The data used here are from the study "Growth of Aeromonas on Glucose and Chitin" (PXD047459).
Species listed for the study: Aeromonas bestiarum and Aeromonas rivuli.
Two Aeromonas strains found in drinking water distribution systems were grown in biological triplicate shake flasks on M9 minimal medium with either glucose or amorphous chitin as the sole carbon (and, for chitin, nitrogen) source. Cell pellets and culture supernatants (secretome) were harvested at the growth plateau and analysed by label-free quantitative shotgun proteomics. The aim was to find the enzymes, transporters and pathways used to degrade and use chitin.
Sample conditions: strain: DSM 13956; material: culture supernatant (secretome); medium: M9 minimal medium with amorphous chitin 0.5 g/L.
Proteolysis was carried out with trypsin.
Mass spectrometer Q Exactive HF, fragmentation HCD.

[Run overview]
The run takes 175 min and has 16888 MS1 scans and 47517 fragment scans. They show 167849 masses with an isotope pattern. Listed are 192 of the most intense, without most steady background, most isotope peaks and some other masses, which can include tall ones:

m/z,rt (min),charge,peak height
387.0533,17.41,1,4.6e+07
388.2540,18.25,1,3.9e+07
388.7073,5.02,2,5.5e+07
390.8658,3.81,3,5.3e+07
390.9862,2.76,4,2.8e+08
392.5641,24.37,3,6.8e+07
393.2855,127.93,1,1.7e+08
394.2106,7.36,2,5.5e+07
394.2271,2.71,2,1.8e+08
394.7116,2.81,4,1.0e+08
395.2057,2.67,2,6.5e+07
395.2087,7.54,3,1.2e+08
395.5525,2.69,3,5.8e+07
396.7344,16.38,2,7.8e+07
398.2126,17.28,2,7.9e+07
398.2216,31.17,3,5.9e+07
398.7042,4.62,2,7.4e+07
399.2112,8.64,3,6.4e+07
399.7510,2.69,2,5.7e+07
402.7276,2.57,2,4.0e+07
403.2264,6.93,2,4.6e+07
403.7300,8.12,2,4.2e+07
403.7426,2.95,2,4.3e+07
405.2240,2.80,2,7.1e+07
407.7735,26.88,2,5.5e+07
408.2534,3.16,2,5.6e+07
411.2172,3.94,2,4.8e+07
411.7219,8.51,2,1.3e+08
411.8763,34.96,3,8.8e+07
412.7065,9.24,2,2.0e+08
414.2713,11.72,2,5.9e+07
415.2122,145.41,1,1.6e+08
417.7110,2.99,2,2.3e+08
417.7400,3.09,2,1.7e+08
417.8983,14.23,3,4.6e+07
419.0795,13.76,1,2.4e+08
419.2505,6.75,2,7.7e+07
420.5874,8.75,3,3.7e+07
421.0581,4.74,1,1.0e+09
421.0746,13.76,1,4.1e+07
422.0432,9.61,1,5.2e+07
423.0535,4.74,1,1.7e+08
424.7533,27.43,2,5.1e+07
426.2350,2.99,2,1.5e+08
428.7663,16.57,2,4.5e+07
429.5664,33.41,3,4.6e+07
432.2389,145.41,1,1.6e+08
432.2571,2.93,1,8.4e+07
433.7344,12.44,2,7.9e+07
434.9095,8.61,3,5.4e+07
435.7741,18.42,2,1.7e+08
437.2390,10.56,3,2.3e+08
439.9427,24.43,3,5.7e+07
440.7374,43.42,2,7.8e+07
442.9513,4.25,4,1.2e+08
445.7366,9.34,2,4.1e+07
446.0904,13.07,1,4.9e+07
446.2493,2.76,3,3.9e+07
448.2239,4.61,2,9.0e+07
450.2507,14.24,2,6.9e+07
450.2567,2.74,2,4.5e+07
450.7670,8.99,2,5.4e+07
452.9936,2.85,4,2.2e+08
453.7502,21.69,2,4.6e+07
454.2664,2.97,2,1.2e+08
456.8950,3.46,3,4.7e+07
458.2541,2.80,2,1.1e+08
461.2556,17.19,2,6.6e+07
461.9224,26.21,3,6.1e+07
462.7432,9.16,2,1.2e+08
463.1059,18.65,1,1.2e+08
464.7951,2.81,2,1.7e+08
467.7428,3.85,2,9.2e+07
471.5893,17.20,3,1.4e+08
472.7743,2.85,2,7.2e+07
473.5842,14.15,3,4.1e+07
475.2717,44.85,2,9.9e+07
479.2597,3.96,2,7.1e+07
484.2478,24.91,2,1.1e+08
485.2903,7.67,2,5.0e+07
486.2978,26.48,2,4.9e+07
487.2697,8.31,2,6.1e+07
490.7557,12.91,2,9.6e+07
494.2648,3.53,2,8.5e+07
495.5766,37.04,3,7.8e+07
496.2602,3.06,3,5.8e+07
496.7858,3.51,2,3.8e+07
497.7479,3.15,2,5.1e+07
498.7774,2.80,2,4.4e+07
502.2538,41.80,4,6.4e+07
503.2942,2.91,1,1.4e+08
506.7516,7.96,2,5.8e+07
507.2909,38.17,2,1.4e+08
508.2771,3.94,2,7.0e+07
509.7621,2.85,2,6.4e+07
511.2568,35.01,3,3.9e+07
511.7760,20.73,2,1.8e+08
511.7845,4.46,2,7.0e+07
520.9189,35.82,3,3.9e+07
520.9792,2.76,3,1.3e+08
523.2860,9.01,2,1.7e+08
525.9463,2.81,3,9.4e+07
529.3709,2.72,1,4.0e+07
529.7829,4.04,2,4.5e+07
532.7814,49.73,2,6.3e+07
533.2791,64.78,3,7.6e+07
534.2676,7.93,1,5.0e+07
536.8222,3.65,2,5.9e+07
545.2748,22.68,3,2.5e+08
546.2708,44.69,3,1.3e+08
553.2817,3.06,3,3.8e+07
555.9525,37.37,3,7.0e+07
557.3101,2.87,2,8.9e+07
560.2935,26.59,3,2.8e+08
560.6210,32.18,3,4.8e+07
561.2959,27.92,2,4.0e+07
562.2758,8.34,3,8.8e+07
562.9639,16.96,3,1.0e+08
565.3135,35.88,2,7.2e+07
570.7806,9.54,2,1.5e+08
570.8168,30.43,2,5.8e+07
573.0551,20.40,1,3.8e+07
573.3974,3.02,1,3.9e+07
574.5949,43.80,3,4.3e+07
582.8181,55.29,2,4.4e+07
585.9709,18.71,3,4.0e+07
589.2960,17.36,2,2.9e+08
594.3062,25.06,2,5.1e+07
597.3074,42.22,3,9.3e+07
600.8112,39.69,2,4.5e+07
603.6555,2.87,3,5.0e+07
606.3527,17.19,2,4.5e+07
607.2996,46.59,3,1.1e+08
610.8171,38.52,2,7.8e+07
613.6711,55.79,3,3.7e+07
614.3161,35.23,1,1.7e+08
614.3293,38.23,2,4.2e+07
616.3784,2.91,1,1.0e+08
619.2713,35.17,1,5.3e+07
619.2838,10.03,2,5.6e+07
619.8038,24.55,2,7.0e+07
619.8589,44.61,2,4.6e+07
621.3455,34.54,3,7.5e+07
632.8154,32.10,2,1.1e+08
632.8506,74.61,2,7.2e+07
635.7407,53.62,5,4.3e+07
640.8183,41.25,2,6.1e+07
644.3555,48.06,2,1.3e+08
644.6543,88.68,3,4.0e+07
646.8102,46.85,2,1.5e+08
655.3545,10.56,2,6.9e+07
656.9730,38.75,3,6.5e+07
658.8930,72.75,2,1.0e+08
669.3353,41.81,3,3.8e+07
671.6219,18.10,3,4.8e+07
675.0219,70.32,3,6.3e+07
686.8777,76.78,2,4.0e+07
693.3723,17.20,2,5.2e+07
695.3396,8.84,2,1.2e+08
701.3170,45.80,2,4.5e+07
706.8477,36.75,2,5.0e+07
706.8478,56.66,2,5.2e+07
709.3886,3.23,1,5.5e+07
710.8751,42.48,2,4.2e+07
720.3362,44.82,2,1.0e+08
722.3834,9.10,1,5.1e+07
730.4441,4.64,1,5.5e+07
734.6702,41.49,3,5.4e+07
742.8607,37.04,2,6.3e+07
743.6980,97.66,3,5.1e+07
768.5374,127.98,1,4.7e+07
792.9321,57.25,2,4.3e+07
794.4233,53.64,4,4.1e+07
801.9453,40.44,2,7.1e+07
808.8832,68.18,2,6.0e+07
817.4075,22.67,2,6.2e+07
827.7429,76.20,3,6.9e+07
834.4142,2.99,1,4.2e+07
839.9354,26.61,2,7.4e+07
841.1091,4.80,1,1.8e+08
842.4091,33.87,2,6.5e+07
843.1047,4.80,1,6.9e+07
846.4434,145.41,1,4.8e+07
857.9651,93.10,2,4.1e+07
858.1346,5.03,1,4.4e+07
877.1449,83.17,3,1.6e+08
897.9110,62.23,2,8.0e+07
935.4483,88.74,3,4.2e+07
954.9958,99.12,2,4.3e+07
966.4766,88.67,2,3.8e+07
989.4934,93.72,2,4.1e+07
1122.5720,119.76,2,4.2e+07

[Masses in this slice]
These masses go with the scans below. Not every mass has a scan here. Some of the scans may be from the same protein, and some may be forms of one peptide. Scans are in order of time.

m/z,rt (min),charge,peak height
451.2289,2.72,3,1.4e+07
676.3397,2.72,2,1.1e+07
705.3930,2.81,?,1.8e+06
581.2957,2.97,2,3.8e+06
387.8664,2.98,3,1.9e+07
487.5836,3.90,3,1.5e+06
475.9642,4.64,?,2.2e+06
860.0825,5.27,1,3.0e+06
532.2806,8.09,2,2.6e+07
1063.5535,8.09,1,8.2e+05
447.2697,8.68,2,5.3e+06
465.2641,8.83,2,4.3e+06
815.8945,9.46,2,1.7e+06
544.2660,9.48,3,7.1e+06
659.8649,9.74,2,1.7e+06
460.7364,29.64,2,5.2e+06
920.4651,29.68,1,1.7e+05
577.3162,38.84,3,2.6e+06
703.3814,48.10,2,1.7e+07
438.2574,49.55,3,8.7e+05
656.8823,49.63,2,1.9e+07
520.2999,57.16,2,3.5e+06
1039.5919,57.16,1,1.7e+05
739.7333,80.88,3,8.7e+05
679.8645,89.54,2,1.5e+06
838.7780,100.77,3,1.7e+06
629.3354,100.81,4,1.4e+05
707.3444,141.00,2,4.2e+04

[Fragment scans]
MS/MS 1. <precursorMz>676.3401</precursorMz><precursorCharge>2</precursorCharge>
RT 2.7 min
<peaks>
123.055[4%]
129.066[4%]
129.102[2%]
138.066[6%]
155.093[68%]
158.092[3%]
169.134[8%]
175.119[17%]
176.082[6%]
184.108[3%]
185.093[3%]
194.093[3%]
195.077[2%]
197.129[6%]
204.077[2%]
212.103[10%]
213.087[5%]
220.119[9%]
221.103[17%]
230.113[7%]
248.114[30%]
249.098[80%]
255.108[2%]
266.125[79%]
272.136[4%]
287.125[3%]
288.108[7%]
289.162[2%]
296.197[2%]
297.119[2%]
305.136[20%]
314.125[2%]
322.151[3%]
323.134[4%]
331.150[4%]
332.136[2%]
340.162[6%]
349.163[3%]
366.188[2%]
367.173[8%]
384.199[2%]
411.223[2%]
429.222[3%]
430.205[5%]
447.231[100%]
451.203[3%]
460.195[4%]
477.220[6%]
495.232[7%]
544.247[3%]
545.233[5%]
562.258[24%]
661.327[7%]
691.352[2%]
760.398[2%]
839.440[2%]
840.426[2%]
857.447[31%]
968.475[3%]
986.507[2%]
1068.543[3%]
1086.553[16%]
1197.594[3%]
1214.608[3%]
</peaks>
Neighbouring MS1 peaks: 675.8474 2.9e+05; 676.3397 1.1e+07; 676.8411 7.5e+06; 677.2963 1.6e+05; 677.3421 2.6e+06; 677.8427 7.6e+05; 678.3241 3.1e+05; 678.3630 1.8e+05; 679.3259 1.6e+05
Interpreted peaks:
mz,ion
158.092,y1-NH3
169.134,int PV-CO
175.119,y1
197.129,int PV
212.103,int QT-H2O
230.113,int QT
248.114,b2-H2O
249.098,b2-NH3
266.125,b2
272.136,y2-NH3
289.162,y2
296.197,int PVV
349.163,b3-H2O
367.173,b3
411.223,int PVVN(deam)
429.222,y4-H2O
430.205,y4-NH3
447.231,y4
477.220,b4-H2O
495.232,b4
544.247,y5-H2O
545.233,y5-NH3
562.258,y5
661.327,y6
691.352,b6
760.398,y7
839.440,y8-H2O
840.426,y8-NH3
857.447,y8
968.475,y9-NH3
1068.543,y10-H2O
1086.553,y10
1197.594,y11-NH3
1214.608,y11
Potential peptides:
* HQTQPVVN(deam)GTNR (0.99)

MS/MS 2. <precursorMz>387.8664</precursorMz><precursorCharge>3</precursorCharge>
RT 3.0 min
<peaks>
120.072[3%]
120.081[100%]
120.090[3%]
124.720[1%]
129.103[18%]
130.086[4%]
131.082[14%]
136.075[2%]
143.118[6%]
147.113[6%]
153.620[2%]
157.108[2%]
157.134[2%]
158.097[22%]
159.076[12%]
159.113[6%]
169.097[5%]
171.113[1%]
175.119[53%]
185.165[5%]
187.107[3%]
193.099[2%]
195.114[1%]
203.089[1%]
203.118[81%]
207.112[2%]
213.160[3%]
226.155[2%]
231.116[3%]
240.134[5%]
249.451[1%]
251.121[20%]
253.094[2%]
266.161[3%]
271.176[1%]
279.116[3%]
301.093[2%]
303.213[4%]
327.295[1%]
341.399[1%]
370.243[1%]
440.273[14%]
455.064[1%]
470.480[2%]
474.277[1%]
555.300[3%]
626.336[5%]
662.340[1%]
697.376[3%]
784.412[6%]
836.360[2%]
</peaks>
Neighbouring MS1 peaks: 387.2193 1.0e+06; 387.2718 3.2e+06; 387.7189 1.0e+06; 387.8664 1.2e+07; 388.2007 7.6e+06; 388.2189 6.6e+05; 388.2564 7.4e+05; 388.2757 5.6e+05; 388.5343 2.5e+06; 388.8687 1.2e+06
Interpreted peaks:
mz,ion
120.081,F immonium
131.082,int SA-CO
157.108,y1-H2O
159.076,int SA
159.113,int VS-CO
169.097,int VS-H2O
175.119,y1
187.107,int VS
231.116,int MV
251.121,a2
253.094,int DH
266.161,int HK
279.116,b2
303.213,y2
440.273,y3
555.300,y4
626.336,y5
697.376,y6
784.412,y7
Potential peptides:
* FMVSAADHKR (0.99)

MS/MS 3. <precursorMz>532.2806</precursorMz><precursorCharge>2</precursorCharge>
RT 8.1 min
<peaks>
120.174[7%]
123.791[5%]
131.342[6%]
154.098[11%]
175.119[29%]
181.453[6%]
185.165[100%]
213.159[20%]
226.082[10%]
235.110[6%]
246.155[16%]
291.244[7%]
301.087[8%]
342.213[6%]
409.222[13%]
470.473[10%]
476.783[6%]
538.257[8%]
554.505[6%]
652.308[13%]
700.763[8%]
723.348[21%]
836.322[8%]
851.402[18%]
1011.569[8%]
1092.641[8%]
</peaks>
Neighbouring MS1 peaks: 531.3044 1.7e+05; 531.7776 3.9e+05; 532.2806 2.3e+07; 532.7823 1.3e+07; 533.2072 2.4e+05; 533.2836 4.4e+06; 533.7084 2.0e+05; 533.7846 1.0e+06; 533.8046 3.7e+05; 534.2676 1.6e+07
Interpreted peaks:
mz,ion
175.119,y1
185.165,a2
213.159,b2
246.155,y2
409.222,y3
538.257,y4
652.308,y5
723.348,y6
851.402,y7
Potential peptides:
* LVQANEYAR (0.99)

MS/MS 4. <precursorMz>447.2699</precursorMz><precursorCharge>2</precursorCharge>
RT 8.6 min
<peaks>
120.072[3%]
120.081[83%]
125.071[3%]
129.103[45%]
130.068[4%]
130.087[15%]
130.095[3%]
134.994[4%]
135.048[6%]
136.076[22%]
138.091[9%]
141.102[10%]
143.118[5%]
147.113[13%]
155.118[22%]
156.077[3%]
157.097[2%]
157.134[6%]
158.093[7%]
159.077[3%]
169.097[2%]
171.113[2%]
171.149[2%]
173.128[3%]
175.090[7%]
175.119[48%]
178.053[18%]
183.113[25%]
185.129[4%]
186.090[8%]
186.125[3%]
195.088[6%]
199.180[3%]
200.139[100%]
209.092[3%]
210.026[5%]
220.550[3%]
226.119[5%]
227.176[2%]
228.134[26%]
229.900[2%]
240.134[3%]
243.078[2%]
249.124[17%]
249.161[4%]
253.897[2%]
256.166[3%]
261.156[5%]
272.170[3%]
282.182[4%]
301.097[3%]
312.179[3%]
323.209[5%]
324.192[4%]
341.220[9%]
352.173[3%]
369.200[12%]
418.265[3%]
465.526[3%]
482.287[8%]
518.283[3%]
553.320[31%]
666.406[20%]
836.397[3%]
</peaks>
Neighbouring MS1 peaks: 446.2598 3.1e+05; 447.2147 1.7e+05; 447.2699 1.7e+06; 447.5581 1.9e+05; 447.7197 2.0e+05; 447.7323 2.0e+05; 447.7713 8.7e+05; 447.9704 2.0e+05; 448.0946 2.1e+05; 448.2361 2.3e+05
Interpreted peaks:
mz,ion
158.093,y1-NH3
175.119,y1
200.139,a2
228.134,b2
312.179,y2
323.209,b3-H2O
324.192,b3-NH3
341.220,b3
352.173,y3-NH3
369.200,y3
482.287,y4
553.320,y5
666.406,y6
Potential peptides:
* NLIAIGHR (0.99)

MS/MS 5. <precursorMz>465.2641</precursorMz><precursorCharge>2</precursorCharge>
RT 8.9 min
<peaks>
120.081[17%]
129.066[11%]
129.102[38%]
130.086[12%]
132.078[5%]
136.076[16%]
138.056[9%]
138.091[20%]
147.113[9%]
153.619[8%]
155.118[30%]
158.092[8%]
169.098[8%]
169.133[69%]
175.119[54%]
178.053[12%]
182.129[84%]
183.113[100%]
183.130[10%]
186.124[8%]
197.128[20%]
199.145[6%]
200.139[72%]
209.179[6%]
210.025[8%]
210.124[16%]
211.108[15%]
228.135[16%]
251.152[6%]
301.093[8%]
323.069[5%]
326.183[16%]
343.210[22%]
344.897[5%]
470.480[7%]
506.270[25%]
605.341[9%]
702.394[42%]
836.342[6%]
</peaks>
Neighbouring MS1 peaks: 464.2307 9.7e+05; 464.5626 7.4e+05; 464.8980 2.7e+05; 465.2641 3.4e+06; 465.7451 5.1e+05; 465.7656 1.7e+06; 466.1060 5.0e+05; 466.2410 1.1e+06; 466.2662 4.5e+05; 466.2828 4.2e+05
Interpreted peaks:
mz,ion
136.076,Y immonium
158.092,y1-NH3
175.119,y1
200.139,a2
210.124,b2-H2O
211.108,b2-NH3
228.135,b2
326.183,y3-NH3
343.210,y3
506.270,y4
605.341,y5
702.394,y6
Potential peptides:
* QVPVYPAR (0.99)

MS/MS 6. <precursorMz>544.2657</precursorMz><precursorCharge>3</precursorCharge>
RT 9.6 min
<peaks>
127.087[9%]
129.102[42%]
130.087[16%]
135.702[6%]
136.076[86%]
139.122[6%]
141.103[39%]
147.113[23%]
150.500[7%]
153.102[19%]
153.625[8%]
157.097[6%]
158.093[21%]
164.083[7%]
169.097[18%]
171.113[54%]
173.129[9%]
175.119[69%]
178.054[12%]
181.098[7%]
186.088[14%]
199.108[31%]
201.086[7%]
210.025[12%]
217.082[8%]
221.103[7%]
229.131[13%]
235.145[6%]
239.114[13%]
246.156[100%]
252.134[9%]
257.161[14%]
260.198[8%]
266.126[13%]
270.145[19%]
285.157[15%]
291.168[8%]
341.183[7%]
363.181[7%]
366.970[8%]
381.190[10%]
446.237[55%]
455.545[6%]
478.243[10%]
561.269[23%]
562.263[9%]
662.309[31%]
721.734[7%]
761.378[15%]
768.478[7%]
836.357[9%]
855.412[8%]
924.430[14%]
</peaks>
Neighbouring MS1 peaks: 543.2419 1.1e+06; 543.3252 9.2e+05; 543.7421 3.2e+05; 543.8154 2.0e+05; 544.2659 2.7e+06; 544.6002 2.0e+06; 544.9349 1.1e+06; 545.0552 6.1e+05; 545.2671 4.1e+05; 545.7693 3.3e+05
Interpreted peaks:
mz,ion
136.076,Y immonium
141.103,int PA-CO
158.093,y1-NH3
169.097,int PA
171.113,a2
175.119,y1
181.098,b2-H2O
199.108,b2
201.086,int AE
217.082,int TD
221.103,int TH-H2O
229.131,y2-NH3
239.114,int TH
246.156,y2
252.134,b3-H2O
266.126,int HQ
270.145,b3
341.183,b4
381.190,y7(2+)
446.237,y4
478.243,int PAATH
561.269,y5
662.309,y6
761.378,y7
924.430,y8
Potential peptides:
* TPAATHQYVTDAEAR (0.99)

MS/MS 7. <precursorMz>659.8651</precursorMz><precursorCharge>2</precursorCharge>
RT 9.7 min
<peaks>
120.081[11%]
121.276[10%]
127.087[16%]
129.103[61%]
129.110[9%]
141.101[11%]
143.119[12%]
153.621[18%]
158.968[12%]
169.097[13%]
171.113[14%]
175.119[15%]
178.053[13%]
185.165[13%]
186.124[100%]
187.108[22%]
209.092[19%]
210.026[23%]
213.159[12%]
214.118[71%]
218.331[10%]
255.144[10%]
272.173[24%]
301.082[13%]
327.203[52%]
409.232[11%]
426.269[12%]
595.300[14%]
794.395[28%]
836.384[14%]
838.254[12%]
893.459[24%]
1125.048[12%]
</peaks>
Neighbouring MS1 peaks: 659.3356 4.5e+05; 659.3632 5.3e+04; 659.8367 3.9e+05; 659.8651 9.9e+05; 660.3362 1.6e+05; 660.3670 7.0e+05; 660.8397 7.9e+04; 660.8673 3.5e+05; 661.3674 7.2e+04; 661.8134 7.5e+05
Interpreted peaks:
mz,ion
143.119,int VA-CO
171.113,int VA
175.119,y1
185.165,int VL-CO
186.124,a2
213.159,int VL
214.118,b2
255.144,y2-NH3
272.173,y2
327.203,b3
409.232,y3
426.269,b4
595.300,y5
794.395,y7
893.459,y8
Potential peptides:
* NVLVVAQGEHPR (0.99)

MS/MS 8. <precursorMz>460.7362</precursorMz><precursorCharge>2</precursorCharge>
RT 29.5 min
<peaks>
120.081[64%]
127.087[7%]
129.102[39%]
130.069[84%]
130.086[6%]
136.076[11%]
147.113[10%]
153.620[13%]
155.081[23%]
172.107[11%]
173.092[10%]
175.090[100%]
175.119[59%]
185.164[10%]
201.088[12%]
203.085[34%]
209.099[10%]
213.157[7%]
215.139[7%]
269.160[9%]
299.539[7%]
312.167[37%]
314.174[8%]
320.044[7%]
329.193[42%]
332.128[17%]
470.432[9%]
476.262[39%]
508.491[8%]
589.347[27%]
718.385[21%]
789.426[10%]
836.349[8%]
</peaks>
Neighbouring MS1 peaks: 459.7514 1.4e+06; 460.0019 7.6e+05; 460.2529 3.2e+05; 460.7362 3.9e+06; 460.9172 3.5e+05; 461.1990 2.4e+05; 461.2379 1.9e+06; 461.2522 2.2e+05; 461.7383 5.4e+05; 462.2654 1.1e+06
Interpreted peaks:
mz,ion
120.081,F immonium
127.087,int PG-CO
155.081,int PG
173.092,int AE-CO
175.090,a2
175.119,y1
201.088,int AE
203.085,b2
312.167,y3-NH3
314.174,int AEL
329.193,y3
332.128,b3
476.262,y4
589.347,y5
718.385,y6
789.426,y7
Potential peptides:
* MAELFPGR (0.99)

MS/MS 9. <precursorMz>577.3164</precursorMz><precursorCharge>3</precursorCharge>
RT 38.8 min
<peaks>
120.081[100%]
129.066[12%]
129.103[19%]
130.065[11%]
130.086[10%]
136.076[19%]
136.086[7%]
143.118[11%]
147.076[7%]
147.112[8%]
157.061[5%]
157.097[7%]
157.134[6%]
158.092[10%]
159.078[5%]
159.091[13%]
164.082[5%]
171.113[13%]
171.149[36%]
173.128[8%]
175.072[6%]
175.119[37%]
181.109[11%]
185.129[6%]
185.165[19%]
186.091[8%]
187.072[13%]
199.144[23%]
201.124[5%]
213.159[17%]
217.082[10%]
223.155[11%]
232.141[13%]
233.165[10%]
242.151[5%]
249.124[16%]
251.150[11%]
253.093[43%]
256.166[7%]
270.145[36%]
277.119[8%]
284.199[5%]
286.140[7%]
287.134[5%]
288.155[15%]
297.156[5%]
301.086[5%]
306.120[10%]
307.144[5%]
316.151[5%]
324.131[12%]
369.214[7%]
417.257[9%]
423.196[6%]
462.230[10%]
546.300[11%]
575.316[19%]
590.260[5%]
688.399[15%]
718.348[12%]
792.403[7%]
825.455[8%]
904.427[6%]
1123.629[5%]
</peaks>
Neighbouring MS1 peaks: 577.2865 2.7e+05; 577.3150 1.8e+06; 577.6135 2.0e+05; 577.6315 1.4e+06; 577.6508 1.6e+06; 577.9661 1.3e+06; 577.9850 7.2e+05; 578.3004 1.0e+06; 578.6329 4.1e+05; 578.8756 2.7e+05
Interpreted peaks:
mz,ion
158.092,y1-NH3
175.119,y1
253.093,b2
256.166,int LAA
284.199,int AVL
286.140,int DAV
287.134,y2-NH3
306.120,b3-H2O
324.131,b3
423.196,b4
462.230,y4
575.316,y5
688.399,y6
792.403,b9
825.455,y7
1123.629,y11
Potential peptides:
* HDAVLAAGGLHIIGTER (0.99)

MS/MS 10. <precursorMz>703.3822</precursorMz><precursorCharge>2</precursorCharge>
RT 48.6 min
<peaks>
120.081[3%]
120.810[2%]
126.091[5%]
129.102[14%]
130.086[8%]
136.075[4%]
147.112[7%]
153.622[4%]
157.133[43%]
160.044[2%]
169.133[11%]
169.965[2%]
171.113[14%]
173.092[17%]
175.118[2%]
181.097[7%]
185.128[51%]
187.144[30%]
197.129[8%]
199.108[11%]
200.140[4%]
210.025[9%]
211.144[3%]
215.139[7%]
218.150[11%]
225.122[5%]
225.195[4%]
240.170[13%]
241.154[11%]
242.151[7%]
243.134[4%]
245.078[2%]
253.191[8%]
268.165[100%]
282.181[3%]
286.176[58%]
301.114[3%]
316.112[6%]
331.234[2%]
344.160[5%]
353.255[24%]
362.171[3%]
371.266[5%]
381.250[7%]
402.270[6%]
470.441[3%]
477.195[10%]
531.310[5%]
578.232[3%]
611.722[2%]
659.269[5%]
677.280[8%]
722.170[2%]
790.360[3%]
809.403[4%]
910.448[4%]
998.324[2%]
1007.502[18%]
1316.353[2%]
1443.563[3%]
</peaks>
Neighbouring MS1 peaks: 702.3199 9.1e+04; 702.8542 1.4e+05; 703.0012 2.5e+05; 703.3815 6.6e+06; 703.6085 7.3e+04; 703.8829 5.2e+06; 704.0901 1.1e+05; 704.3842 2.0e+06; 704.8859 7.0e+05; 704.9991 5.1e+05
Interpreted peaks:
mz,ion
129.102,y1-H2O
130.086,y1-NH3
136.075,Y immonium
147.112,y1
157.133,a2
171.113,int PT-CO
173.092,int AT
181.097,int PT-H2O
185.128,b2
187.144,int TL-CO
197.129,int TL-H2O
199.108,int PT
200.140,y2-H2O
211.144,int LP
215.139,int TL
218.150,y2
245.078,int DE
268.165,b3-H2O
286.176,b3
316.112,int DEA
331.234,y3
344.160,int PTY-H2O
362.171,int PTY
381.250,b4-H2O
402.270,y4
477.195,int PTYD
531.310,y5
677.280,int PTYDEA
809.403,y7
910.448,y8
1007.502,y9
Potential peptides:
* LATLPTYDEAIAK (0.99)

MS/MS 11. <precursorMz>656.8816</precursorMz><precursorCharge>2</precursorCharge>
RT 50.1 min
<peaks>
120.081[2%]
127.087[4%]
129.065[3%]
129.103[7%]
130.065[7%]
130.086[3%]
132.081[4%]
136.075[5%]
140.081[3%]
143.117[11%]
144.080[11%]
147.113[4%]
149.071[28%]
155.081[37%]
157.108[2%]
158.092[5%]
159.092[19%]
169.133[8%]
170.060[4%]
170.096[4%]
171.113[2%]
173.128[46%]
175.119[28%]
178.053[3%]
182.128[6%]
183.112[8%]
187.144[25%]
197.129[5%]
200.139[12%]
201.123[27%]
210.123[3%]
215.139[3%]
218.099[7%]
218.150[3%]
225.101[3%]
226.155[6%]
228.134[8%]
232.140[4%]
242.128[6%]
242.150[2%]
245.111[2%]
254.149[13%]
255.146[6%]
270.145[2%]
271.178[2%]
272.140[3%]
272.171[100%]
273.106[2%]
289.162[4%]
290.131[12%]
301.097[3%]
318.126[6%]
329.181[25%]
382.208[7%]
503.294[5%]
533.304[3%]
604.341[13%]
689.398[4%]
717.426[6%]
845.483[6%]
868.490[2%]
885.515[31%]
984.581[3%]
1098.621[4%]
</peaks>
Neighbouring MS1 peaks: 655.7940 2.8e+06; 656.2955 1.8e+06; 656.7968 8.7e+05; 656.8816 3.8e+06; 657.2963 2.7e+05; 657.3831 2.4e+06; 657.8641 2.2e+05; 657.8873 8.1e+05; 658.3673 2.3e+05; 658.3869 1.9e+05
Interpreted peaks:
mz,ion
157.108,y1-H2O
158.092,y1-NH3
175.119,y1
187.144,a2
197.129,b2-H2O
215.139,b2
232.140,y2
289.162,y3
503.294,y5
604.341,y6
717.426,y7
845.483,y8
1098.621,y11
Potential peptides:
* TLPGVQITTLGGR (0.95)

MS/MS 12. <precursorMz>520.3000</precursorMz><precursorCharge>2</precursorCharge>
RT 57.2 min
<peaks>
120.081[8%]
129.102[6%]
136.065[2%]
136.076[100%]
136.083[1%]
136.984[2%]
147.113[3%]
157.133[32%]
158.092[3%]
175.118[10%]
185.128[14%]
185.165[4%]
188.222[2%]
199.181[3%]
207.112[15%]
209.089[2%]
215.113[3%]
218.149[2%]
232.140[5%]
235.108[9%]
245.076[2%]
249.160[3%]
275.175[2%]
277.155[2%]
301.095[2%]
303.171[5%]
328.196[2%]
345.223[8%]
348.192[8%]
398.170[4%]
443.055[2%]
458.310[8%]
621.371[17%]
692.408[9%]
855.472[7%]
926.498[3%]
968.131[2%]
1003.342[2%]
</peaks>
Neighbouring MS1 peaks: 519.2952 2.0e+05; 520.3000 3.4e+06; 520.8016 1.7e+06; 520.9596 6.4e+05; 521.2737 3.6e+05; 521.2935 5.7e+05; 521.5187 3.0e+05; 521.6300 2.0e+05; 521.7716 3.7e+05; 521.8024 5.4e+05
Interpreted peaks:
mz,ion
136.076,Y immonium
157.133,a2
158.092,y1-NH3
175.118,y1
185.128,b2
207.112,int AY-CO
215.113,y2-NH3
232.140,y2
235.108,int AY
249.160,int YL-CO
277.155,int YL
328.196,y3-NH3
345.223,y3
348.192,b3
398.170,int YAY
458.310,y4
621.371,y5
692.408,y6
855.472,y7
Potential peptides:
* LAYAYLLGR (0.99)

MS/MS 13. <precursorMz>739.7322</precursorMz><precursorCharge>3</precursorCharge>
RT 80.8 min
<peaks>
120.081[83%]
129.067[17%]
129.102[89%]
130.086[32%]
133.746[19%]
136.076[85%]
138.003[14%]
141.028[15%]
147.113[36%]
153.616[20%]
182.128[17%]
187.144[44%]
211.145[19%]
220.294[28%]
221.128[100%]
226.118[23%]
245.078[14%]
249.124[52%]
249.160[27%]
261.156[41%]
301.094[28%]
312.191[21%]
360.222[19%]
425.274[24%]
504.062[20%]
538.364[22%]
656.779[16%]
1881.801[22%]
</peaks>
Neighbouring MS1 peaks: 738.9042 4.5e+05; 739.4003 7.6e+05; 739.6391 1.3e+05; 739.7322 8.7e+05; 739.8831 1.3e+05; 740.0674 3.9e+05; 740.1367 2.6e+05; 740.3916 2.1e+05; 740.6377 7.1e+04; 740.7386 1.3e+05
Interpreted peaks:
mz,ion
129.102,y1-H2O
130.086,y1-NH3
136.076,Y immonium
147.113,y1
226.118,int GPA
261.156,y2
312.191,b3
360.222,y3
425.274,b4
538.364,b5
Potential peptides:
* TPLIISGPAEDSSALYIQVNK as its M+1 isotope (0.90)

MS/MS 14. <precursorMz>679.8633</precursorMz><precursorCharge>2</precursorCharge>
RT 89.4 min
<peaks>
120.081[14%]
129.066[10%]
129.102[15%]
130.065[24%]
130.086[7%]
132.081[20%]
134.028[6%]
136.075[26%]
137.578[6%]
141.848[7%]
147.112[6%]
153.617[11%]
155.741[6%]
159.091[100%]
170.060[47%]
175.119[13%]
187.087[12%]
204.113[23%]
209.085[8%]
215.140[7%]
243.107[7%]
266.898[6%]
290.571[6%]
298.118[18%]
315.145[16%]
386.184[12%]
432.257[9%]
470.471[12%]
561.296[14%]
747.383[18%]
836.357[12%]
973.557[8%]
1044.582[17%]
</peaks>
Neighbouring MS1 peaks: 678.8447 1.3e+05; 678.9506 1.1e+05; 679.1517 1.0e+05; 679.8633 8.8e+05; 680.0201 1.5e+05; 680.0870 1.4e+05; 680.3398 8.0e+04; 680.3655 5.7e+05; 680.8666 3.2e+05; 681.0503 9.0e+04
Interpreted peaks:
mz,ion
159.091,W immonium
175.119,y1
298.118,b2-NH3
315.145,b2
386.184,b3
432.257,y4
561.296,y5
747.383,y6
973.557,y8
1044.582,y9
Potential peptides:
* WQALLWELSGR (0.99)

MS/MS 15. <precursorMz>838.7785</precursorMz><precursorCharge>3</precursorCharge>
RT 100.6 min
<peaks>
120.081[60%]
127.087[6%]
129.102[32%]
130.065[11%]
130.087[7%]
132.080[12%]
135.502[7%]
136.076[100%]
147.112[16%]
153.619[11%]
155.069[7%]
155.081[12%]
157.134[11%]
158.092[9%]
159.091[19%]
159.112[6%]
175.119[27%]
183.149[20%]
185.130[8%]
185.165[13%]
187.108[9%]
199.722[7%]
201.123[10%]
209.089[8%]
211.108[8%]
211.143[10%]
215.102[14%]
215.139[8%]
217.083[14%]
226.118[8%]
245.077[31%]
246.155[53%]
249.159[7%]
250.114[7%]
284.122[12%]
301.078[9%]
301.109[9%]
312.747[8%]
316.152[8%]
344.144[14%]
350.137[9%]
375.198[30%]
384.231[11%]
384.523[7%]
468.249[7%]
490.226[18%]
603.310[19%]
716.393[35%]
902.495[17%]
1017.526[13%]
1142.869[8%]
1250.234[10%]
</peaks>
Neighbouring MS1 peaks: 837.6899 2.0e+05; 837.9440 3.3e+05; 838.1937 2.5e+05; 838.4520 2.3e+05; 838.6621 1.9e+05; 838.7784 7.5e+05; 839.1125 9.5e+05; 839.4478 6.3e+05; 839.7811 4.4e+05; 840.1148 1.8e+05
Interpreted peaks:
mz,ion
136.076,Y immonium
157.134,int AL-CO
158.092,y1-NH3
159.112,int SV-CO
175.119,y1
183.149,int PL-CO
185.130,int AL
187.108,int SV
211.108,b2-NH3
211.143,int PL
215.102,int VD
217.083,int DE-CO
245.077,int DE
246.155,y2
344.144,int VDE
375.198,y3
384.231,b3
490.226,y4
603.310,y5
716.393,y6
902.495,y8
1017.526,y9
Potential peptides:
* VQRPLNYALVDEVDSVLIDEAR (0.90)

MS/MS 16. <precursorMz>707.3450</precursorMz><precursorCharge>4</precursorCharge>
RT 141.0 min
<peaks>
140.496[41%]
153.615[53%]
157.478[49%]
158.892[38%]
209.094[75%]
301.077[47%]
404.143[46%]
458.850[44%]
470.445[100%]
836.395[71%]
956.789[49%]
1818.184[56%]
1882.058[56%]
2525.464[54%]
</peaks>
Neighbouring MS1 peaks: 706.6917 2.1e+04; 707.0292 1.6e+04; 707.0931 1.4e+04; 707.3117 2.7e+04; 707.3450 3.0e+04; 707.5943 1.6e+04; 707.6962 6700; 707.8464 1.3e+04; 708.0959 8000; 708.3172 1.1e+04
Interpreted peaks: no ion series assigned
Potential peptides: no peptide assigned

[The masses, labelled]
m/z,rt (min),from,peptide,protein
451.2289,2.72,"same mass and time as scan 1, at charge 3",HQTQPVVN(deam)GTNR,DUF3466 family protein (A0AAW7I3F4)
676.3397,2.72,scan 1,HQTQPVVN(deam)GTNR,DUF3466 family protein (A0AAW7I3F4)
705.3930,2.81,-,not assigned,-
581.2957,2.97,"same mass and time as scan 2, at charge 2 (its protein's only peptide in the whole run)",FMVSAADHKR,rpmI (rests on one peptide)
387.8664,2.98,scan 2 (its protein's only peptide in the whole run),FMVSAADHKR,rpmI (rests on one peptide)
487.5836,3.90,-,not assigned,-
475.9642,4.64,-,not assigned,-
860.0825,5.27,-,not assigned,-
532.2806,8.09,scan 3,LVQANEYAR,DUF3466 family protein (A0AAW7I3F4)
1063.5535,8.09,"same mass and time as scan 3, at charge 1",LVQANEYAR,DUF3466 family protein (A0AAW7I3F4)
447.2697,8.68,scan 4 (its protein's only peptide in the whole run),NLIAIGHR,ackA (rests on one peptide)
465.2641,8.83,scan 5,QVPVYPAR,glpQ
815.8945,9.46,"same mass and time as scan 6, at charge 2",TPAATHQYVTDAEAR,purE
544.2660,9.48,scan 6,TPAATHQYVTDAEAR,purE
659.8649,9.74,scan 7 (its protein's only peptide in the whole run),NVLVVAQGEHPR,mnmA (rests on one peptide)
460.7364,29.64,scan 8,MAELFPGR,M28 family metallopeptidase (A0ABT7Q454)
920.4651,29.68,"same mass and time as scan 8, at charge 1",MAELFPGR,M28 family metallopeptidase (A0ABT7Q454)
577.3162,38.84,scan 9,HDAVLAAGGLHIIGTER,secA
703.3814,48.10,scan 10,LATLPTYDEAIAK,rplJ
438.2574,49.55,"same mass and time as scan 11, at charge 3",TLPGVQITTLGGR,btuB
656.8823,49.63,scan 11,TLPGVQITTLGGR,btuB
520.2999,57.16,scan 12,LAYAYLLGR,Alpha-amylase (A0AAW7HW84)
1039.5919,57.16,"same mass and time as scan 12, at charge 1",LAYAYLLGR,Alpha-amylase (A0AAW7HW84)
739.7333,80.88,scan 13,TPLIISGPAEDSSALYIQVNK as its M+1 isotope,secA
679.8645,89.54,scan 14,WQALLWELSGR,btuB
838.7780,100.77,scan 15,VQRPLNYALVDEVDSVLIDEAR,secA
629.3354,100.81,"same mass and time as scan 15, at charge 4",VQRPLNYALVDEVDSVLIDEAR,secA
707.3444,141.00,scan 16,not assigned,-

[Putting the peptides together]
- Scans 1 and 3: 2 peptides of DUF3466 family protein (OB959_12865, A0AAW7I3F4, Aeromonas bestiarum). These scans cover residues 240-248 and 400-411 of its 546 residues.
- Scans 9, 13 and 15: 3 peptides of Protein translocase subunit SecA (secA, A0ABT7Q021, Aeromonas bestiarum). These scans cover residues 199-241 and 545-561 of its 906 residues.
- Scans 11 and 14: 2 peptides of Vitamin B12 transporter BtuB (btuB, A0AAW7I8G5, Aeromonas bestiarum). These scans cover residues 67-79 and 362-372 of its 611 residues.